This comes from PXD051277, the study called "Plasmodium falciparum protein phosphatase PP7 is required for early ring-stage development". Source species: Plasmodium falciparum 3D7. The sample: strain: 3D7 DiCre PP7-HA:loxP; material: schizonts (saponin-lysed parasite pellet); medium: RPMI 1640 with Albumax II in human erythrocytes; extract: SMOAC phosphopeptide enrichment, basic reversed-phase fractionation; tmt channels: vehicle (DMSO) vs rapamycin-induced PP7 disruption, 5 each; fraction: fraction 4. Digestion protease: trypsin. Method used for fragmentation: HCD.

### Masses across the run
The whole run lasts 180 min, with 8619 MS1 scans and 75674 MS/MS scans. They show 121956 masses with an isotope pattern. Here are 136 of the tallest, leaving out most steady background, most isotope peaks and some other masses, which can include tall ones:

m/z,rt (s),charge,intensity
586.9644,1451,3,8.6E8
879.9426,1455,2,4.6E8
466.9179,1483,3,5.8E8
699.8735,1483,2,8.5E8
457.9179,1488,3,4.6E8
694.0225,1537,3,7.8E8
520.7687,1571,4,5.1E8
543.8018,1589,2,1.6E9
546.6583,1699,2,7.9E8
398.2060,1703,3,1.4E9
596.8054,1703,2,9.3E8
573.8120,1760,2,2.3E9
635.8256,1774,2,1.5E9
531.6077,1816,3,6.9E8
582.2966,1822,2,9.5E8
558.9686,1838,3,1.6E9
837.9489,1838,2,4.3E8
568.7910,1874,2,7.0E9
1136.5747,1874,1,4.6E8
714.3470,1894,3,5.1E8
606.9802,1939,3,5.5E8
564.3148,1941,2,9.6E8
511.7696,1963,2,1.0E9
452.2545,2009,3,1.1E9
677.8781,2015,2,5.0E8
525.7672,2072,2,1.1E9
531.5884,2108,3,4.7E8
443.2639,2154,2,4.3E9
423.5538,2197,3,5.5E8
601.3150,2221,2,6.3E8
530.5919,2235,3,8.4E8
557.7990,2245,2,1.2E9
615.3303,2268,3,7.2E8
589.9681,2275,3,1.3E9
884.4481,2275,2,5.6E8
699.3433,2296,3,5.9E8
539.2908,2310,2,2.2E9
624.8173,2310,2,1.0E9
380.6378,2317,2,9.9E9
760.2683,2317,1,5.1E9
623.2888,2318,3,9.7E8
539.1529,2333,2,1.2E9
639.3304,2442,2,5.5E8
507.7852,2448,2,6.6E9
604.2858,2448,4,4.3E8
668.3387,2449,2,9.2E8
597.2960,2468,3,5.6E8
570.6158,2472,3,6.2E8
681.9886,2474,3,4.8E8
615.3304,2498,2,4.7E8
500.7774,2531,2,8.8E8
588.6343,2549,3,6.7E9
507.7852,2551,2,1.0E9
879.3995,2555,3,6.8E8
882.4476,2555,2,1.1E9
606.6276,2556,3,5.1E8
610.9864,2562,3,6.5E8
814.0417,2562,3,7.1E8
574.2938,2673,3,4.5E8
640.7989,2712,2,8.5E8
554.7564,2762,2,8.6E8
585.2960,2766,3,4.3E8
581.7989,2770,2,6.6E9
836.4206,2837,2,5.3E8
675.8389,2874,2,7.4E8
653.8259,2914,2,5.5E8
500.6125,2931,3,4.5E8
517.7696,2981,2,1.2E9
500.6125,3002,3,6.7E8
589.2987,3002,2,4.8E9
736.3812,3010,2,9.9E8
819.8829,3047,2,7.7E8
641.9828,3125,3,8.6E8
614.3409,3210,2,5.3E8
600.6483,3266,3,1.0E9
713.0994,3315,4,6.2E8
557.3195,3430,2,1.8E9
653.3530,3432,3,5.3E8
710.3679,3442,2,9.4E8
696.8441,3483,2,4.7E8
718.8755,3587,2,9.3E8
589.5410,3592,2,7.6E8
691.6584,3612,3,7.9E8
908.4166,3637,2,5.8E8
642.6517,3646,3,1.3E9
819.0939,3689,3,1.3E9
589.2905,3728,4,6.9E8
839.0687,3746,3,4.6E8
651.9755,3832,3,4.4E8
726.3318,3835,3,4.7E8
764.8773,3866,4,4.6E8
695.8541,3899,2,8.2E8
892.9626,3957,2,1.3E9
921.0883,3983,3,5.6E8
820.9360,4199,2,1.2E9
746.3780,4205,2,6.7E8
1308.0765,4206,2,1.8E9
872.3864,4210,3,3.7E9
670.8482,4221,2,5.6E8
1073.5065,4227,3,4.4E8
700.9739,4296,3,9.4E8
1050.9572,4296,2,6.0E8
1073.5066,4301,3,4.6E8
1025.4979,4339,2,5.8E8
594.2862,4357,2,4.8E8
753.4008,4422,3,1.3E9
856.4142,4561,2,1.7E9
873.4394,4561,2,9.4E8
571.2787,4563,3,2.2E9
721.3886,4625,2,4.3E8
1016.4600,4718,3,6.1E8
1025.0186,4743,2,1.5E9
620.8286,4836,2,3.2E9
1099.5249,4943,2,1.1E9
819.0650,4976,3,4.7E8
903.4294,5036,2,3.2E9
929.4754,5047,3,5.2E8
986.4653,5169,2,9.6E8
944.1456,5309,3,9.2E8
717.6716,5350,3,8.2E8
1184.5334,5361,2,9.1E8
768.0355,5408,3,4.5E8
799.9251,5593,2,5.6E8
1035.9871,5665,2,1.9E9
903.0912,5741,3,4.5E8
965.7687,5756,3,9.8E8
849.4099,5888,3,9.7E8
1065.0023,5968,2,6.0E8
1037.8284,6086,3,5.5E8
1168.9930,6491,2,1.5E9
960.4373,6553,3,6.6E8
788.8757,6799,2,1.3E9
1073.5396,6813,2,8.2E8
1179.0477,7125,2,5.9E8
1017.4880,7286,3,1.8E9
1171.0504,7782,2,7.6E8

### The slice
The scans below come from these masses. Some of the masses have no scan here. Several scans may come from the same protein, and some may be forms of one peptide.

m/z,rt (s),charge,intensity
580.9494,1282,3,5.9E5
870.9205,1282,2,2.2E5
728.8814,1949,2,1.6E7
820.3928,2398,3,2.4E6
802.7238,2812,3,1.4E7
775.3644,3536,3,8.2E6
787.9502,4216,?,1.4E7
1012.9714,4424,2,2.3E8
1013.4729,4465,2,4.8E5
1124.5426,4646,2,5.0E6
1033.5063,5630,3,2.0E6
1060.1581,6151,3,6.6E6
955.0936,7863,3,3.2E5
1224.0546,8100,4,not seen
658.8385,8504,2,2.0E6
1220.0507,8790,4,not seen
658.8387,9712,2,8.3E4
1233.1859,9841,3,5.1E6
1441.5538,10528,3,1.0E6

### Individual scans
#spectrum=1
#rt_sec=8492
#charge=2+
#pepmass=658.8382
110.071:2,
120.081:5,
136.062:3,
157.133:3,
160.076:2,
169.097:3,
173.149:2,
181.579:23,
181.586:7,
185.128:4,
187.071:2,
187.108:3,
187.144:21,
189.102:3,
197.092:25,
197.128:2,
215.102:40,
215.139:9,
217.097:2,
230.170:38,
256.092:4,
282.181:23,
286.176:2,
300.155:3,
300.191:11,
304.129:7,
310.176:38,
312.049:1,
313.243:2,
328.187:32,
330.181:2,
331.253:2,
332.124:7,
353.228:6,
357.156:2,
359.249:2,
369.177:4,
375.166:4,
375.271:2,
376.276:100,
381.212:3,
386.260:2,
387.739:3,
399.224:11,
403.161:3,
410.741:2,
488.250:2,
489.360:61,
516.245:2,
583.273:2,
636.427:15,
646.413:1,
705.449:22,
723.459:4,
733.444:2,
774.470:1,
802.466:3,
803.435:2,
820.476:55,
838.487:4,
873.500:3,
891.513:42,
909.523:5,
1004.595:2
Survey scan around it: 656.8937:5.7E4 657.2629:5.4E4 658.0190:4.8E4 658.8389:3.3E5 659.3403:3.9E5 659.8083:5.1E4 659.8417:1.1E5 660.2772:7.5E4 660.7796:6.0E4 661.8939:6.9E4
Peak assignments:
376.276 y1 +K(+229.16)
489.360 y2 +L
636.427 y3 +F
215.102 b2 +(+42.01)-AT
328.187 b3 +L
399.224 b4 +A
359.249 y1-NH3
705.449 y4-H3PO4
353.228 y4-H3PO4++
820.476 y5-H3PO4
410.741 y5-H3PO4++
891.513 y6-H3PO4
1004.595 y7-H3PO4
197.092 b2-H2O
310.176 b3-H2O
381.212 b4-H2O
583.273 b6-H3PO4
187.108 a2
300.191 a3
157.133 internal LA-CO
185.128 internal LA
187.071 internal AD
187.144 internal TL-CO
197.128 internal TL-H2O
215.139 internal TL
286.176 internal TLA
300.155 internal LAD
120.081 imm. F
230.170 tag ion
Interpretation: (+42.01)-ATLADS(+79.97)FLK(+229.16)
Est. probability: 0.99
Also possible: none close
From: U4/U6 small nuclear ribonucleoprotein PRP31, putative (PF3D7_0409100, C0H4A0)

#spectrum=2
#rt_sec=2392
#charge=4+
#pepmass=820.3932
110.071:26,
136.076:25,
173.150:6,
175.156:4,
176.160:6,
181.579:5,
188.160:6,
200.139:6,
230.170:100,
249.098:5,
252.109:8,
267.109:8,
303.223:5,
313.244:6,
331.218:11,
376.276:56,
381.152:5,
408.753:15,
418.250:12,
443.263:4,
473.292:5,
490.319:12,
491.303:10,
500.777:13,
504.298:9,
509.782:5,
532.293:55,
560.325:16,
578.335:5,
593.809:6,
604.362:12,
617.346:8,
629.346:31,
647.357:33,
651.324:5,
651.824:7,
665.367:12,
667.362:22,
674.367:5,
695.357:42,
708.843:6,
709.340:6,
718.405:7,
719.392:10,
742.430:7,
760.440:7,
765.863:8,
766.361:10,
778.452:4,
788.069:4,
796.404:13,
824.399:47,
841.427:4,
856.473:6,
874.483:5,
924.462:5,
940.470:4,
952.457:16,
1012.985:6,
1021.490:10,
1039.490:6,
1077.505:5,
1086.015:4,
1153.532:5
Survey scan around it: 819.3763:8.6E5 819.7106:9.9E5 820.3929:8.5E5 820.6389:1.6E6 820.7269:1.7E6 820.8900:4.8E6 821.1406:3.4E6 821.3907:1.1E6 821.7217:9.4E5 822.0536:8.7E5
Peak assignments: -
Interpretation: no peptide assigned

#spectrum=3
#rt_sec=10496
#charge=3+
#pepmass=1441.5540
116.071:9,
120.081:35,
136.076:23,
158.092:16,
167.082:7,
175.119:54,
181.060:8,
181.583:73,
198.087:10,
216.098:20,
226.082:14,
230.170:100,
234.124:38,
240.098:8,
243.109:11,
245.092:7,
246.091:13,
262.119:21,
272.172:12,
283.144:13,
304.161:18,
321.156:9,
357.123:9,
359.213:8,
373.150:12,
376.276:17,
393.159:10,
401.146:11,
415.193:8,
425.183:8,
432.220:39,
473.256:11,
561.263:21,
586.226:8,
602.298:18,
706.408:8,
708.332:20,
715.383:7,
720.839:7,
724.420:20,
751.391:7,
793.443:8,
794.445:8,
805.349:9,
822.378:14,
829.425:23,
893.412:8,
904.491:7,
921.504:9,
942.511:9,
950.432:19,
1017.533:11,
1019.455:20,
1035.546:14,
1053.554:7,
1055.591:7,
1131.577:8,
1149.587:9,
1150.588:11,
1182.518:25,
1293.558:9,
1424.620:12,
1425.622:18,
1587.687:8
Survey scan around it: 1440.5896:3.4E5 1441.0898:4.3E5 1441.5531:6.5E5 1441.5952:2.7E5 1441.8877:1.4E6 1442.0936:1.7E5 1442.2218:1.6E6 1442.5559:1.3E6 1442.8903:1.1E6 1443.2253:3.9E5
Peak assignments: -
Interpretation: unassigned

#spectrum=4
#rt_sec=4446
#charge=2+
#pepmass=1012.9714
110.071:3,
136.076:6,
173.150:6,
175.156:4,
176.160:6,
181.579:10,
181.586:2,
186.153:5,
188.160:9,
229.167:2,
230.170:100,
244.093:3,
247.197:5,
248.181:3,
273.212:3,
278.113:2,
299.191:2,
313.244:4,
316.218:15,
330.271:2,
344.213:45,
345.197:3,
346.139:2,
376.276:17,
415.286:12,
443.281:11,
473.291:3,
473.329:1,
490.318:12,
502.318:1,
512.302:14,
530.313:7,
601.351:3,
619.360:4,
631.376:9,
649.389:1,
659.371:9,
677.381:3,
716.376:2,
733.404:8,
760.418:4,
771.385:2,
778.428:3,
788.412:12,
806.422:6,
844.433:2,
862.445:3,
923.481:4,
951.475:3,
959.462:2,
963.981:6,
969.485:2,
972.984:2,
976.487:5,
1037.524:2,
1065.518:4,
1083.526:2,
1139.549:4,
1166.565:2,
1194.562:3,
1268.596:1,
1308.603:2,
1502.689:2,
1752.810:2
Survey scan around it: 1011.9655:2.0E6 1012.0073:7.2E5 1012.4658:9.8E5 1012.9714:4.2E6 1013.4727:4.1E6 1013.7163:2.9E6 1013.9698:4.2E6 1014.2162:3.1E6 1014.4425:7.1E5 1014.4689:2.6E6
Peak assignments:
376.276 y1 +K(+229.16)
490.318 y2 +N
619.360 y3 +E
733.404 y4 +N
862.445 y5 +E
976.487 y6 +N
1139.549 y7 +Y
1268.596 y8 +E
344.213 b1 +(+229.16)-N
443.281 b2 +V
473.291 y2-NH3
601.351 y3-H2O
716.376 y4-NH3
844.433 y5-H2O
959.462 y6-NH3
512.302 b3-H3PO4
659.371 b4-H3PO4
788.412 b5-H3PO4
951.475 b6-H3PO4
1065.518 b7-H3PO4
1194.562 b8-H3PO4
1308.603 b9-H3PO4
316.218 a1
415.286 a2
963.981 precursor-H3PO4++
244.093 internal NE
278.113 internal YN
136.076 imm. Y
230.170 tag ion
Interpretation: (+229.16)-NVS(+79.97)FEYNENENK(+229.16)
Est. probability: 0.99
Also possible: none close
From: Ribosome quality control complex subunit 2 (PF3D7_1202600, A0A144A0J9)

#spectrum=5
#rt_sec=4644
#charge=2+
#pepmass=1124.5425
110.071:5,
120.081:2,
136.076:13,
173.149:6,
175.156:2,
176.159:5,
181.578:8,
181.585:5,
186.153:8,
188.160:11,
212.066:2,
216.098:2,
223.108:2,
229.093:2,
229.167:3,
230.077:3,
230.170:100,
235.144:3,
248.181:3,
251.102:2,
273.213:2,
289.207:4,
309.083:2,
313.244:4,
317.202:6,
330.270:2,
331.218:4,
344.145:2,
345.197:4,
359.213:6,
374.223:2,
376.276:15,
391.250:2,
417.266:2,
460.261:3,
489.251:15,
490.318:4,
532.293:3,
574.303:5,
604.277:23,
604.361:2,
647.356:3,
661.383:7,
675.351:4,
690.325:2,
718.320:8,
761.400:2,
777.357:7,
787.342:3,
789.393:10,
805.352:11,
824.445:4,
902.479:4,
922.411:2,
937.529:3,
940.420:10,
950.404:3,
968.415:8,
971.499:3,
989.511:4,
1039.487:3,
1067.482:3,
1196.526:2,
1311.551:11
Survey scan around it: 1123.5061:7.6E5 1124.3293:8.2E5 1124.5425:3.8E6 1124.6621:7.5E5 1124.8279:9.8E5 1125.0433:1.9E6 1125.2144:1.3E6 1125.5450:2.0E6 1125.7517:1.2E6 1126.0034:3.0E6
Peak assignments:
376.276 y1 +K(+229.16)
490.318 y2 +N
604.361 y3 +N
661.383 y4 +G
824.445 y5 +Y
937.529 y6 +I
317.202 b1 +(+229.16)-S
374.223 b2 +G
489.251 b3 +D
604.277 b4 +D
718.320 b5 +N
805.352 b6 +S
968.415 b7 +Y
1067.482 b8 +V
1196.526 b9 +E
1311.551 b10 +D
787.342 b6-H2O
950.404 b7-H2O
289.207 a1
690.325 a5
777.357 a6
940.420 a7
1039.487 a8
344.145 internal VED
136.076 imm. Y
230.170 tag ion
Interpretation: (+229.16)-SGDDNSYVEDIYGNNK(+229.16)
Est. probability: 0.99
Also possible: none close
From: Ribosome quality control complex subunit 2 (PF3D7_1202600, A0A144A0J9)

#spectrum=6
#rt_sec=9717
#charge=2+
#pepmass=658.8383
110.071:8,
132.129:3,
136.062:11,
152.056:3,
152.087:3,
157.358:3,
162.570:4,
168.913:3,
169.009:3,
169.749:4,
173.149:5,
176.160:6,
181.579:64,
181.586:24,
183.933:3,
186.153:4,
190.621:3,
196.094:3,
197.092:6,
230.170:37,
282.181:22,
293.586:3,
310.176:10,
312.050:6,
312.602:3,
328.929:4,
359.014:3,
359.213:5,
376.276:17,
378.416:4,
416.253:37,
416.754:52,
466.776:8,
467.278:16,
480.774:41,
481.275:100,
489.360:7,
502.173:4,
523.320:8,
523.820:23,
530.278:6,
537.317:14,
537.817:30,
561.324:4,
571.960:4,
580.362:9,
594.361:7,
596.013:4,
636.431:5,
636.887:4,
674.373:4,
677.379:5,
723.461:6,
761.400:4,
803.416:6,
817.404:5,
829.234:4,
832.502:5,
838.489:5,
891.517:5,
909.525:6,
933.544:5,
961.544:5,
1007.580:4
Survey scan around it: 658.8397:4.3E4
Same precursor as scan 1, but 20 min later. A modification may sit on another residue here, which would move the fragments between the two sites. Shared peaks include that scan's y1, y2 and y3.
Peak assignments:
376.276 y1 +K(+229.16)
489.360 y2 +L
636.431 y3 +F
723.461 y4 +S
838.489 y5 +D
909.525 y6 +A
891.517 y6-H2O
197.092 b2-H3PO4
310.176 b3-H3PO4
230.170 tag ion
Interpretation: (+42.01)-AT(+79.97)LADSFLK(+229.16)
Est. probability: 0.90
Also possible: none close
From: U4/U6 small nuclear ribonucleoprotein PRP31, putative (PF3D7_0409100, C0H4A0)

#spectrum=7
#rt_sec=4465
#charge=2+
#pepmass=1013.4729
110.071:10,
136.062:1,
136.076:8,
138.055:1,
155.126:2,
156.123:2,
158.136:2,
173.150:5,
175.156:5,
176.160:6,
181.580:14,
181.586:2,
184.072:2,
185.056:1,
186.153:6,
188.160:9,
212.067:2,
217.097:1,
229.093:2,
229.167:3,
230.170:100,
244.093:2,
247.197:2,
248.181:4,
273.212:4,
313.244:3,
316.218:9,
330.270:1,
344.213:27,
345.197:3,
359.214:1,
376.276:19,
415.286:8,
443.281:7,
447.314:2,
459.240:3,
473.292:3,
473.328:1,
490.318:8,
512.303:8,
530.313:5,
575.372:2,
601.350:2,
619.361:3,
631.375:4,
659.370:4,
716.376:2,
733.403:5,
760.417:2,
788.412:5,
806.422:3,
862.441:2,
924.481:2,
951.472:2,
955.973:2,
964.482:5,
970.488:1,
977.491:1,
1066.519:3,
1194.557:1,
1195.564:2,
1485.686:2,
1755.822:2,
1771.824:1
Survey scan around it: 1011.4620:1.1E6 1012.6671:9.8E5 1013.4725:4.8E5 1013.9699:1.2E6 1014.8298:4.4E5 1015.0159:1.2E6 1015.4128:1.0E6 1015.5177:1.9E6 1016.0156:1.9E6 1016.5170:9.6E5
Peak assignments:
376.276 y1 +K(+229.16)
490.318 y2 +N
619.361 y3 +E
733.403 y4 +N
862.441 y5 +E
344.213 b1 +(+229.16)-N
443.281 b2 +V
473.292 y2-NH3
601.350 y3-H2O
716.376 y4-NH3
512.303 b3-H3PO4
659.370 b4-H3PO4
788.412 b5-H3PO4
951.472 b6-H3PO4
1194.557 b8-H3PO4
316.218 a1
415.286 a2
136.076 imm. Y
230.170 tag ion
1195.564 b8-H3PO4 M+1
Interpretation: (+229.16)-NVS(+79.97)FEYNENENK(+229.16) isolated at M+1
Est. probability: 0.95
Also possible: (+229.16)-NVSFEY(+79.97)NENENK(+229.16) isolated at M+1 (confidence 0.05)
The site of the modification is ambiguous.
From: Ribosome quality control complex subunit 2 (PF3D7_1202600, A0A144A0J9)

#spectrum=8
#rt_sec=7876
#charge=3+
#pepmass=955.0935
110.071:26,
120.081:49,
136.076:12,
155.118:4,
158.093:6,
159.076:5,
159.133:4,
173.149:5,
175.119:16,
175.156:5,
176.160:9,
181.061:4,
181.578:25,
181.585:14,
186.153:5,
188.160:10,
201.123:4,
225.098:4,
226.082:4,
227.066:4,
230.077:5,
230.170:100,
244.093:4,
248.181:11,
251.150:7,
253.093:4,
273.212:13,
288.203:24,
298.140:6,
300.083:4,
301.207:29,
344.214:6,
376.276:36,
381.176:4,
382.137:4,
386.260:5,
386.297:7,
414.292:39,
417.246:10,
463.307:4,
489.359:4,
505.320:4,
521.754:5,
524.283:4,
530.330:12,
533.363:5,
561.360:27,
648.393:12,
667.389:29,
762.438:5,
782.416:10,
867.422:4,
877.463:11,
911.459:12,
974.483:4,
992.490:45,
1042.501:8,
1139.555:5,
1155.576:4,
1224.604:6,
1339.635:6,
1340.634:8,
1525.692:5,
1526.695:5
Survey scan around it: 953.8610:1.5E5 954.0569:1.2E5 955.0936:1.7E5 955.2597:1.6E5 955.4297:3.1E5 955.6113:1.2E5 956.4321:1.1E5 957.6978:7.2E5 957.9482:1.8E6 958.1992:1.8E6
Peak assignments:
175.119 y1 +R
288.203 y2 +L
417.246 y3 +E
530.330 y4 +L
667.389 y5 +H
782.416 y6 +D
911.459 y7 +E
1042.501 y8 +M
521.754 y8++
1155.576 y9 +L
301.207 b1 +(+229.16)-A
414.292 b2 +I
561.360 b3 +F
648.393 b4 +S
762.438 b5 +N
877.463 b6 +D
992.490 b7 +D
1139.555 b8 +F
158.093 y1-NH3
1224.604 y10-H3PO4
1339.635 y11-H3PO4
1525.692 y13-H3PO4
974.483 b7-H2O
273.212 a1
386.297 a2
533.363 a3
159.076 internal TG
225.098 internal DH-CO
230.077 internal ND
251.150 internal HL
253.093 internal DH
382.137 internal EDH
110.071 imm. H
120.081 imm. F
230.170 tag ion
1340.634 y11-H3PO4 M+1
1526.695 y13-H3PO4 M+1
Interpretation: (+229.16)-AIFSNDDFTGEDS(+79.97)LMEDHLELR
Est. probability: 0.98
Also possible: none close
From: cGMP-dependent protein kinase (PKG, Q8I719)

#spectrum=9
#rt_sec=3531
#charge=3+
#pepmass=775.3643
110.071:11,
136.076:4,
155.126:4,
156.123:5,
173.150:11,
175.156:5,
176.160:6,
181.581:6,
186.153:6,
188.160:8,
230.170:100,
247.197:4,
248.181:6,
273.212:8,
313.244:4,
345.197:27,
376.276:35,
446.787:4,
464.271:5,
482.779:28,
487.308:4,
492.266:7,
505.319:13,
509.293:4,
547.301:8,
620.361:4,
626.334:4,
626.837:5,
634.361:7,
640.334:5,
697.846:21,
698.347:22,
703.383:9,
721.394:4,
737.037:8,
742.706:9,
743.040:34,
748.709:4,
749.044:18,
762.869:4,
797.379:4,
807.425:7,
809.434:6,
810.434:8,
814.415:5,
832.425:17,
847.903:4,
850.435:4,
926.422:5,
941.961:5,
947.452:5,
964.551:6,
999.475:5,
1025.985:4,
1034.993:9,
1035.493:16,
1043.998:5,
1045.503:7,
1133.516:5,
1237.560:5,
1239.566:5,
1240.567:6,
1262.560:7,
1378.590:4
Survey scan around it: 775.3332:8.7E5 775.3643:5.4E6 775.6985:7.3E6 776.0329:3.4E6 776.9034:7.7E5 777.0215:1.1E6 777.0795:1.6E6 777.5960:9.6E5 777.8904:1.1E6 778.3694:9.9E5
Peak assignments:
376.276 y1 +K(+229.16)
505.319 y2 +E
634.361 y3 +E
345.197 b1 +(+229.16)-D
492.266 b2 +F
964.551 b4 +K(+229.16)D
482.779 b4++
547.301 b5++ +E
640.334 b7++ +GE
697.846 b8++ +D
487.308 y2-H2O
703.383 y4-H3PO4
832.425 y5-H3PO4
947.452 y6-H3PO4
1133.516 y8-H3PO4
1262.560 y9-H3PO4
464.271 a2
742.706 precursor-H3PO4+++
620.361 internal FK(+229.16)D
230.170 tag ion
698.347 b8++ M+1
Interpretation: (+229.16)-DFK(+229.16)DEGEDES(+79.97)EEK(+229.16)
Est. probability: 0.99
Also possible: none close
From: Ribosome quality control complex subunit 2 (PF3D7_1202600, A0A144A0J9)

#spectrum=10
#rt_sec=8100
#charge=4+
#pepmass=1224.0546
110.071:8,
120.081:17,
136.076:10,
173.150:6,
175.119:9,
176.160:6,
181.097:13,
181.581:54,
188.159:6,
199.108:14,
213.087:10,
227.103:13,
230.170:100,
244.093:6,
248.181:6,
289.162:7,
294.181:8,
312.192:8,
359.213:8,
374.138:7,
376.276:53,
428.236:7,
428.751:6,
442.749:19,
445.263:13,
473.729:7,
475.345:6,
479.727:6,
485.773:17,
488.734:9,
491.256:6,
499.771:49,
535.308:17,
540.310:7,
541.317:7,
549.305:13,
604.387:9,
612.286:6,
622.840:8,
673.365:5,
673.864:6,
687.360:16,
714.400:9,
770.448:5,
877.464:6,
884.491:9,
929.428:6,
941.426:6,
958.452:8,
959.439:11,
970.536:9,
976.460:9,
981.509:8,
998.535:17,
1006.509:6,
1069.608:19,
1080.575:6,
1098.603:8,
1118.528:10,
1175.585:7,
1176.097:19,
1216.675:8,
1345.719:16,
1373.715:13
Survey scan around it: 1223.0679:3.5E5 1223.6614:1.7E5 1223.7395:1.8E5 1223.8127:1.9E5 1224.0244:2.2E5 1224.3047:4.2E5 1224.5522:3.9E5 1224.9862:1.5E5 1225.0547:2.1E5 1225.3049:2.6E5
Peak assignments:
175.119 y1 +R
289.162 y2 +N
445.263 y3 +R
770.448 b5
884.491 b6 +N
442.749 b6++
998.535 b7 +N
499.771 b7++
549.305 b8++ +V
622.840 b9++ +F
1373.715 b10 +E
687.360 b10++
428.236 y3-NH3
976.460 y8-H3PO4
488.734 y8-H3PO4++
540.310 b3-NH3
981.509 b7-NH3
491.256 b7-NH3++
1080.575 b8-NH3
970.536 a7
1345.719 a10
294.181 internal PTL-H2O
312.192 internal PTL
374.138 internal PEM(+15.99)
120.081 imm. F
136.076 imm. Y
230.170 tag ion
Interpretation: (+229.16)-RGNVNNNVFEPEM(+15.99)EFIDAEQDDNEEDVPTLLPYSS(+79.97)DRNR
Est. probability: 0.45
Also possible: (+229.16)-RGNVNNNVFEPEM(+15.99)EFIDAEQDDNEEDVPTLLPYS(+79.97)SDRNR (confidence 0.40)
The site of the modification is ambiguous.
From: Sortilin (PF3D7_1451800, Q8IKV8)

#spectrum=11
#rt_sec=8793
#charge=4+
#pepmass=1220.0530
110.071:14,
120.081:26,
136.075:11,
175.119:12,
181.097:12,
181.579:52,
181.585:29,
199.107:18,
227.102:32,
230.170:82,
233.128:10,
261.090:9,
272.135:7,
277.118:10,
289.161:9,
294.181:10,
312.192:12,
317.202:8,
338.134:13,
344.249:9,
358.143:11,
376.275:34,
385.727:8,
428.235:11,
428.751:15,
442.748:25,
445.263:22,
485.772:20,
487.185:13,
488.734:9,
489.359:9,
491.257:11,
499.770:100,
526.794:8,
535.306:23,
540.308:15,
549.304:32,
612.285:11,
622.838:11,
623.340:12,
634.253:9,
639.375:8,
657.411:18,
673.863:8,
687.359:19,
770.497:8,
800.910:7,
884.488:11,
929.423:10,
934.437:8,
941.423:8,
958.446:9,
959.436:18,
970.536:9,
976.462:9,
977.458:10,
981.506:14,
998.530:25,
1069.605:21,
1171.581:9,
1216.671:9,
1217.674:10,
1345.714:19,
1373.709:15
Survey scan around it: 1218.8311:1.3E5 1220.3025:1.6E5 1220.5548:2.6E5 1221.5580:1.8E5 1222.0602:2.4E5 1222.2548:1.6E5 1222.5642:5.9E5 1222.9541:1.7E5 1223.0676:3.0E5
Peak assignments:
175.119 y1 +R
289.161 y2 +N
445.263 y3 +R
385.727 b5++
884.488 b6 +N
442.748 b6++
998.530 b7 +N
499.770 b7++
549.304 b8++ +V
622.838 b9++ +F
1373.709 b10 +E
687.359 b10++
272.135 y2-NH3
428.235 y3-NH3
976.462 y8-H3PO4
488.734 y8-H3PO4++
540.308 b3-NH3
639.375 b4-NH3
981.506 b7-NH3
491.257 b7-NH3++
970.536 a7
1345.714 a10
294.181 internal PTL-H2O
312.192 internal PTL
358.143 internal PEM
487.185 internal EPEM
634.253 internal PEMEF
120.081 imm. F
136.075 imm. Y
230.170 tag ion
623.340 b9++ M+1
977.458 y8-H3PO4 M+1
Interpretation: (+229.16)-RGNVNNNVFEPEMEFIDAEQDDNEEDVPTLLPYSS(+79.97)DRNR
Est. probability: 0.45
Also possible: (+229.16)-RGNVNNNVFEPEMEFIDAEQDDNEEDVPTLLPYS(+79.97)SDRNR (confidence 0.40)
The site of the modification is ambiguous.
From: Sortilin (PF3D7_1451800, Q8IKV8)

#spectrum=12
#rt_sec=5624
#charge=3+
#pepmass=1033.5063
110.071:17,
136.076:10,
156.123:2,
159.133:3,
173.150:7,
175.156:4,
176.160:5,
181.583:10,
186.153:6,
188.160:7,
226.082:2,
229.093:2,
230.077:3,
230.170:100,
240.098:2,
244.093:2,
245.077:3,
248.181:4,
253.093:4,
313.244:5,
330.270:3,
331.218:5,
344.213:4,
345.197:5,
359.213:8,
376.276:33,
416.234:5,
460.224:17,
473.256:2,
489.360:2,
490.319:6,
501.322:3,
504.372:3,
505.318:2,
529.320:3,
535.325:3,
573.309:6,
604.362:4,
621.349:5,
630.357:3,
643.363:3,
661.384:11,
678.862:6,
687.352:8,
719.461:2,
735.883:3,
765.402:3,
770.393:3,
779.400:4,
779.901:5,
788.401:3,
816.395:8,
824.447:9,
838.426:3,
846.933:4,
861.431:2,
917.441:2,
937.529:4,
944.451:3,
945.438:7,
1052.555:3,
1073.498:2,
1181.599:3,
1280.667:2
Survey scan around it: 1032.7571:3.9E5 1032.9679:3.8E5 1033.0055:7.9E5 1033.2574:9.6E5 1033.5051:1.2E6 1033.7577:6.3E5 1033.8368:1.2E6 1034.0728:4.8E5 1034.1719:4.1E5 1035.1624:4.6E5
Relative to scan 5, this peptide measures about 850.43 Da heavier. The peaks in common include scan 5's y1, y2, y3, y4, y5 and y6.
Peak assignments:
376.276 y1 +K(+229.16)
490.319 y2 +N
604.362 y3 +N
661.384 y4 +G
824.447 y5 +Y
937.529 y6 +I
1052.555 y7 +D
1181.599 y8 +E
1280.667 y9 +V
359.213 b1 +(+229.16)-E
416.234 b2 +G
529.320 b3 +L
643.363 b4 +N
535.325 b6-H3PO4++
621.349 b8-H3PO4++
678.862 b9-H3PO4++
735.883 b10-H3PO4++
779.400 b11-H3PO4++
331.218 a1
501.322 a3
136.076 imm. Y
230.170 tag ion
779.901 b11-H3PO4++ M+1
Interpretation: (+229.16)-EGLNK(+229.16)S(+79.97)GDDNSYVEDIYGNNK(+229.16)
Est. probability: 0.99
Also possible: none close
From: Ribosome quality control complex subunit 2 (PF3D7_1202600, A0A144A0J9)

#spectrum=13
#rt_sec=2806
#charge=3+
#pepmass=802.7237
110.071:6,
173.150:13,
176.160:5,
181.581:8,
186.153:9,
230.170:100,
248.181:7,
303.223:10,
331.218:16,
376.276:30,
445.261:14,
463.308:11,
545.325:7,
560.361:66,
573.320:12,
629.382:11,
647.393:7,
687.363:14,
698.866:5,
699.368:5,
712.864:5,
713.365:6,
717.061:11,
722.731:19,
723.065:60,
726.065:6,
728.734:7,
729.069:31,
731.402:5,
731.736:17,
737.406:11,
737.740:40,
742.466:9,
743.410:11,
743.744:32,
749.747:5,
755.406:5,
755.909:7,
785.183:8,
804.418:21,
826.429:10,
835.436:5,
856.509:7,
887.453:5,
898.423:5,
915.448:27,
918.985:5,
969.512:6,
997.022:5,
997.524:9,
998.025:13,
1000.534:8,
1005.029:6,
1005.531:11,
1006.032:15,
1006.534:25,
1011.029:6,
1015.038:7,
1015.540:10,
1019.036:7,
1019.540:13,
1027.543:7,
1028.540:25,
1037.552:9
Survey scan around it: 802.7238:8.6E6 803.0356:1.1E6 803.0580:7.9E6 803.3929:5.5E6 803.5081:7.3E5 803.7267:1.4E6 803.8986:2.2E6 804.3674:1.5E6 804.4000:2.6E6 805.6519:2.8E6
Peak assignments:
376.276 y1 +K(+229.16)
463.308 y2 +S
560.361 y3 +P
331.218 b1 +(+229.16)-T
445.261 b2 +N
573.320 b3 +Q
687.363 b4 +N
915.448 b6 +NN
1028.540 b7 +I
629.382 y4-H3PO4
742.466 y5-H3PO4
856.509 y6-H3PO4
898.423 b6-NH3
303.223 a1
545.325 a3
887.453 a6
1000.534 a7
230.170 tag ion
Interpretation: (+229.16)-TNQNNNITS(+79.97)RNIS(+79.97)PSK(+229.16)
Est. probability: 0.65
Also possible: (+229.16)-TNQNNNIT(+79.97)SRNIS(+79.97)PSK(+229.16) (confidence 0.30)
The site of the modification is ambiguous.
From: Sortilin (PF3D7_1451800, Q8IKV8)

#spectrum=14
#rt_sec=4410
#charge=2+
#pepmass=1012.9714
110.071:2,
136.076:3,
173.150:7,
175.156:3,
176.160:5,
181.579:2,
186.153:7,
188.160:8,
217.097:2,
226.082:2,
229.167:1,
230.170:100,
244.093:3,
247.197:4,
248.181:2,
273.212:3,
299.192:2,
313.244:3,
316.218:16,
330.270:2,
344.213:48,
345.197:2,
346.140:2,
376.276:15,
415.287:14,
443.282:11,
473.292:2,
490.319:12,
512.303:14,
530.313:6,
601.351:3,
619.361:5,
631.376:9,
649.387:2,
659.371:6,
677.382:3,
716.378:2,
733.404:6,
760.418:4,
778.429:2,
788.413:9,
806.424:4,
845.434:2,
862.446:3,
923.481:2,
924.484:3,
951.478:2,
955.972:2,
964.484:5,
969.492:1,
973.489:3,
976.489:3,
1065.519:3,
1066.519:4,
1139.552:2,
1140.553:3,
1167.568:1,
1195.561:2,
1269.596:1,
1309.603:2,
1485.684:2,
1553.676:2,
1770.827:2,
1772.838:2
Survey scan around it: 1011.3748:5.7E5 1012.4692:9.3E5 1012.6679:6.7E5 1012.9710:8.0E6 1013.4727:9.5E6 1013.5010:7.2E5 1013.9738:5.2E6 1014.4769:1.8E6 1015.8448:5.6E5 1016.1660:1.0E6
The same precursor as scan 4. Recurring here: scan 4's b2, y1, y2, y3, y4, y5, y6 and y7.
Peak assignments:
376.276 y1 +K(+229.16)
490.319 y2 +N
619.361 y3 +E
733.404 y4 +N
862.446 y5 +E
976.489 y6 +N
1139.552 y7 +Y
344.213 b1 +(+229.16)-N
443.282 b2 +V
473.292 y2-NH3
601.351 y3-H2O
716.378 y4-NH3
512.303 b3-H3PO4
659.371 b4-H3PO4
788.413 b5-H3PO4
951.478 b6-H3PO4
1065.519 b7-H3PO4
316.218 a1
415.287 a2
226.082 internal NE-H2O
244.093 internal NE
136.076 imm. Y
230.170 tag ion
Interpretation: (+229.16)-NVS(+79.97)FEYNENENK(+229.16)
Est. probability: 0.98
Also possible: none close
From: Ribosome quality control complex subunit 2 (PF3D7_1202600, A0A144A0J9)

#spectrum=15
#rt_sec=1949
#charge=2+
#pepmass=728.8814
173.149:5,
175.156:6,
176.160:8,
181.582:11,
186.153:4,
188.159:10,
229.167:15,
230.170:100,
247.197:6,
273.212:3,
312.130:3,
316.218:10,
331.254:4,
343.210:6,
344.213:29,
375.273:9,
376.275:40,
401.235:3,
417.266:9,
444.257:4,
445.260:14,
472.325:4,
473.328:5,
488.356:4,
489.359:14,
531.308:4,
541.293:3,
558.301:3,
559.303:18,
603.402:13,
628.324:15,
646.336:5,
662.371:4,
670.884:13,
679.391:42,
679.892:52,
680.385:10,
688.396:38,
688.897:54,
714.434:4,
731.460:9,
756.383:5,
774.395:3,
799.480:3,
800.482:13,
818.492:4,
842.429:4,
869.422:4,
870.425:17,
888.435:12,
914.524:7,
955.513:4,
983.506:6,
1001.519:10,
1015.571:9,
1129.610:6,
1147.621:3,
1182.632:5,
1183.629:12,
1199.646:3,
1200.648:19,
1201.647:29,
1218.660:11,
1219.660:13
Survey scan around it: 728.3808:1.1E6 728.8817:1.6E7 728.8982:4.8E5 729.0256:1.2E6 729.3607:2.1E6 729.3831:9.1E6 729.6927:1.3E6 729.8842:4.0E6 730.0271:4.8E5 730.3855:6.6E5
Peak assignments:
376.275 y1 +K(+229.16)
489.359 y2 +I
603.402 y3 +N
731.460 y4 +Q
344.213 b1 +(+229.16)-N
445.260 b2 +T
559.303 b3 +N
714.434 y4-NH3
800.482 y5-H3PO4
914.524 y6-H3PO4
1015.571 y7-H3PO4
541.293 b3-H2O
628.324 b4-H3PO4
756.383 b5-H3PO4
870.425 b6-H3PO4
983.506 b7-H3PO4
316.218 a1
417.266 a2
531.308 a3
679.892 precursor-H3PO4++
230.170 tag ion
Interpretation: (+229.16)-NTNS(+79.97)QNIK(+229.16)
Est. probability: 0.99
Also possible: none close
From: Uncharacterized protein (PF3D7_1458300, Q8IKP8)

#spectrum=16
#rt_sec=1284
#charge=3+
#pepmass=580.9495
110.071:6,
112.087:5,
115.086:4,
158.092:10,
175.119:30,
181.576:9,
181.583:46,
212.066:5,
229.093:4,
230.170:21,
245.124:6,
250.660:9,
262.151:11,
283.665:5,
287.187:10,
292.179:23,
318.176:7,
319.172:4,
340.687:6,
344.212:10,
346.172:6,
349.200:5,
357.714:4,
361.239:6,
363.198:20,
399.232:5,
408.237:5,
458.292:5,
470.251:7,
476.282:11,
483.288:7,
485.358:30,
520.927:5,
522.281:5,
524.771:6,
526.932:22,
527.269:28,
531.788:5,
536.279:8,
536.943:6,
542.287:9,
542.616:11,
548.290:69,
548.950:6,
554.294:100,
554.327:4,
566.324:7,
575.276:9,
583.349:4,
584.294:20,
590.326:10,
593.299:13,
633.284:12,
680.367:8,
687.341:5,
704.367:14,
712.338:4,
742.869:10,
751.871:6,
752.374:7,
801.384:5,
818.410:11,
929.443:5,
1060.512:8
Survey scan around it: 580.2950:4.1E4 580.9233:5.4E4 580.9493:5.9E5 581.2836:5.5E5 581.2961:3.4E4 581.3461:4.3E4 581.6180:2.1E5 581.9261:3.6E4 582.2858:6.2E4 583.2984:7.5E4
Peak assignments:
175.119 y1 +R
262.151 y2 +S
363.198 y3 +T
476.282 y4 +I
590.326 y5 +N
704.367 y6 +N
818.410 y7 +N
1060.512 y9 +NQ
344.212 b1 +(+229.16)-N
250.660 b2++ +R
633.284 b8++
158.092 y1-NH3
245.124 y2-NH3
346.172 y3-NH3
687.341 y6-NH3
801.384 y7-NH3
929.443 y8-NH3
483.288 b2-NH3
583.349 b3-H3PO4
292.179 b3-H3PO4++
349.200 b4-H3PO4++
470.251 b6-H3PO4++
527.269 b7-H3PO4++
584.294 b8-H3PO4++
548.290 precursor-H3PO4+++
575.276 precursor-NH3+++
229.093 internal NN
112.087 imm. R-NH3
230.170 tag ion
Interpretation: (+229.16)-NRT(+79.97)NQNNNITSR
Est. probability: 0.99
Also possible: none close
From: Sortilin (PF3D7_1451800, Q8IKV8)

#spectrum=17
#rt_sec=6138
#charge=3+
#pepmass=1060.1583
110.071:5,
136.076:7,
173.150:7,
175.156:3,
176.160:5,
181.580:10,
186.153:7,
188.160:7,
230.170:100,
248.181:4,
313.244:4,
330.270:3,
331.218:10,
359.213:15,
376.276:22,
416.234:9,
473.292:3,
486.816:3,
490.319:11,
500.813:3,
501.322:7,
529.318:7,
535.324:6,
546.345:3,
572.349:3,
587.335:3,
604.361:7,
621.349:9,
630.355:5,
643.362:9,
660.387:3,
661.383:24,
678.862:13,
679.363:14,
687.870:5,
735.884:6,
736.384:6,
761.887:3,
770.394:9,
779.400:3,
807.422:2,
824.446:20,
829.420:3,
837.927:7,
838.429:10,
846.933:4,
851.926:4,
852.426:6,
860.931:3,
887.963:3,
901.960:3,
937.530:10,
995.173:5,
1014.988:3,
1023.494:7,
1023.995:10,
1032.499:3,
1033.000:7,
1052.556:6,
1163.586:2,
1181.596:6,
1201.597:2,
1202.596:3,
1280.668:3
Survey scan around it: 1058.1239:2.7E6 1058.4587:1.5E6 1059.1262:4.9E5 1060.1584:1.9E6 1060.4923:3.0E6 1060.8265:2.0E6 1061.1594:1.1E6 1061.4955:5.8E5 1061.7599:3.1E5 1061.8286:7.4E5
Against scan 12, the neutral mass is about 79.96 Da heavier. The peaks in common include scan 12's y2, y3, y4, y5, y6, y7, y8 and y9.
Peak assignments:
376.276 y1 +K(+229.16)
490.319 y2 +N
604.361 y3 +N
661.383 y4 +G
824.446 y5 +Y
937.530 y6 +I
1052.556 y7 +D
1181.596 y8 +E
1280.668 y9 +V
359.213 b1 +(+229.16)-E
416.234 b2 +G
529.318 b3 +L
643.362 b4 +N
500.813 b5++ +K(+229.16)
473.292 y2-NH3
587.335 y3-NH3
807.422 y5-NH3
1163.586 y8-H2O
535.324 b6-H3PO4++
621.349 b8-H3PO4++
678.862 b9-H3PO4++
735.884 b10-H3PO4++
779.400 b11-H3PO4++
331.218 a1
501.322 a3
136.076 imm. Y
230.170 tag ion
679.363 b9-H3PO4++ M+1
736.384 b10-H3PO4++ M+1
Interpretation: (+229.16)-EGLNK(+229.16)S(+79.97)GDDNSY(+79.97)VEDIYGNNK(+229.16)
Est. probability: 0.75
Also possible: (+229.16)-EGLNK(+229.16)S(+79.97)GDDNS(+79.97)YVEDIYGNNK(+229.16) (confidence 0.20)
The site of the modification is ambiguous.
From: Ribosome quality control complex subunit 2 (PF3D7_1202600, A0A144A0J9)

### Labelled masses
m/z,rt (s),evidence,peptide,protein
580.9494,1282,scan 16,(+229.16)-NRT(+79.97)NQNNNITSR,Sortilin (Q8IKV8)
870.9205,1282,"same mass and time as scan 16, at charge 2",(+229.16)-NRT(+79.97)NQNNNITSR,Sortilin (Q8IKV8)
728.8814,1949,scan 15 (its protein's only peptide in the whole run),(+229.16)-NTNS(+79.97)QNIK(+229.16),Uncharacterized protein (Q8IKP8) (rests on one peptide)
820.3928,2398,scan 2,unknown,-
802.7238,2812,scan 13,(+229.16)-TNQNNNITS(+79.97)RNIS(+79.97)PSK(+229.16) (site uncertain),Sortilin (Q8IKV8)
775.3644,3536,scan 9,(+229.16)-DFK(+229.16)DEGEDES(+79.97)EEK(+229.16),Ribosome quality control complex subunit 2 (A0A144A0J9)
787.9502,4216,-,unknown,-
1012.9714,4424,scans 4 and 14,(+229.16)-NVS(+79.97)FEYNENENK(+229.16),Ribosome quality control complex subunit 2 (A0A144A0J9)
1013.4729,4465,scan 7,(+229.16)-NVS(+79.97)FEYNENENK(+229.16) isolated at M+1 (site uncertain),Ribosome quality control complex subunit 2 (A0A144A0J9)
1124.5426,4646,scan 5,(+229.16)-SGDDNSYVEDIYGNNK(+229.16),Ribosome quality control complex subunit 2 (A0A144A0J9)
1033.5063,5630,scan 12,(+229.16)-EGLNK(+229.16)S(+79.97)GDDNSYVEDIYGNNK(+229.16),Ribosome quality control complex subunit 2 (A0A144A0J9)
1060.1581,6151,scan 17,(+229.16)-EGLNK(+229.16)S(+79.97)GDDNSY(+79.97)VEDIYGNNK(+229.16) (site uncertain),Ribosome quality control complex subunit 2 (A0A144A0J9)
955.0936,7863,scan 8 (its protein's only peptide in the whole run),(+229.16)-AIFSNDDFTGEDS(+79.97)LMEDHLELR,PKG (rests on one peptide)
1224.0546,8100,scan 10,(+229.16)-RGNVNNNVFEPEM(+15.99)EFIDAEQDDNEEDVPTLLPYSS(+79.97)DRNR (site uncertain),Sortilin (Q8IKV8)
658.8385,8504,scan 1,(+42.01)-ATLADS(+79.97)FLK(+229.16),"U4/U6 small nuclear ribonucleoprotein PRP31, putative (C0H4A0)"
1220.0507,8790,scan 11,(+229.16)-RGNVNNNVFEPEMEFIDAEQDDNEEDVPTLLPYSS(+79.97)DRNR (site uncertain),Sortilin (Q8IKV8)
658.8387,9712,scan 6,(+42.01)-AT(+79.97)LADSFLK(+229.16),"U4/U6 small nuclear ribonucleoprotein PRP31, putative (C0H4A0)"
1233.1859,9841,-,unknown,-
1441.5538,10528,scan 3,unknown,-

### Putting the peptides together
- Scans 4, 5, 7, 9, 12, 14 and 17: 4 peptides of Ribosome quality control complex subunit 2 (PF3D7_1202600, A0A144A0J9). These scans cover residues 1827-1839, 1884-1904 and 1919-1930 of its 2180 residues.
- Scans 10, 11, 13 and 16: 3 peptides of Sortilin (PF3D7_1451800, Q8IKV8). These scans cover residues 820-858 and 869-886 of its 895 residues.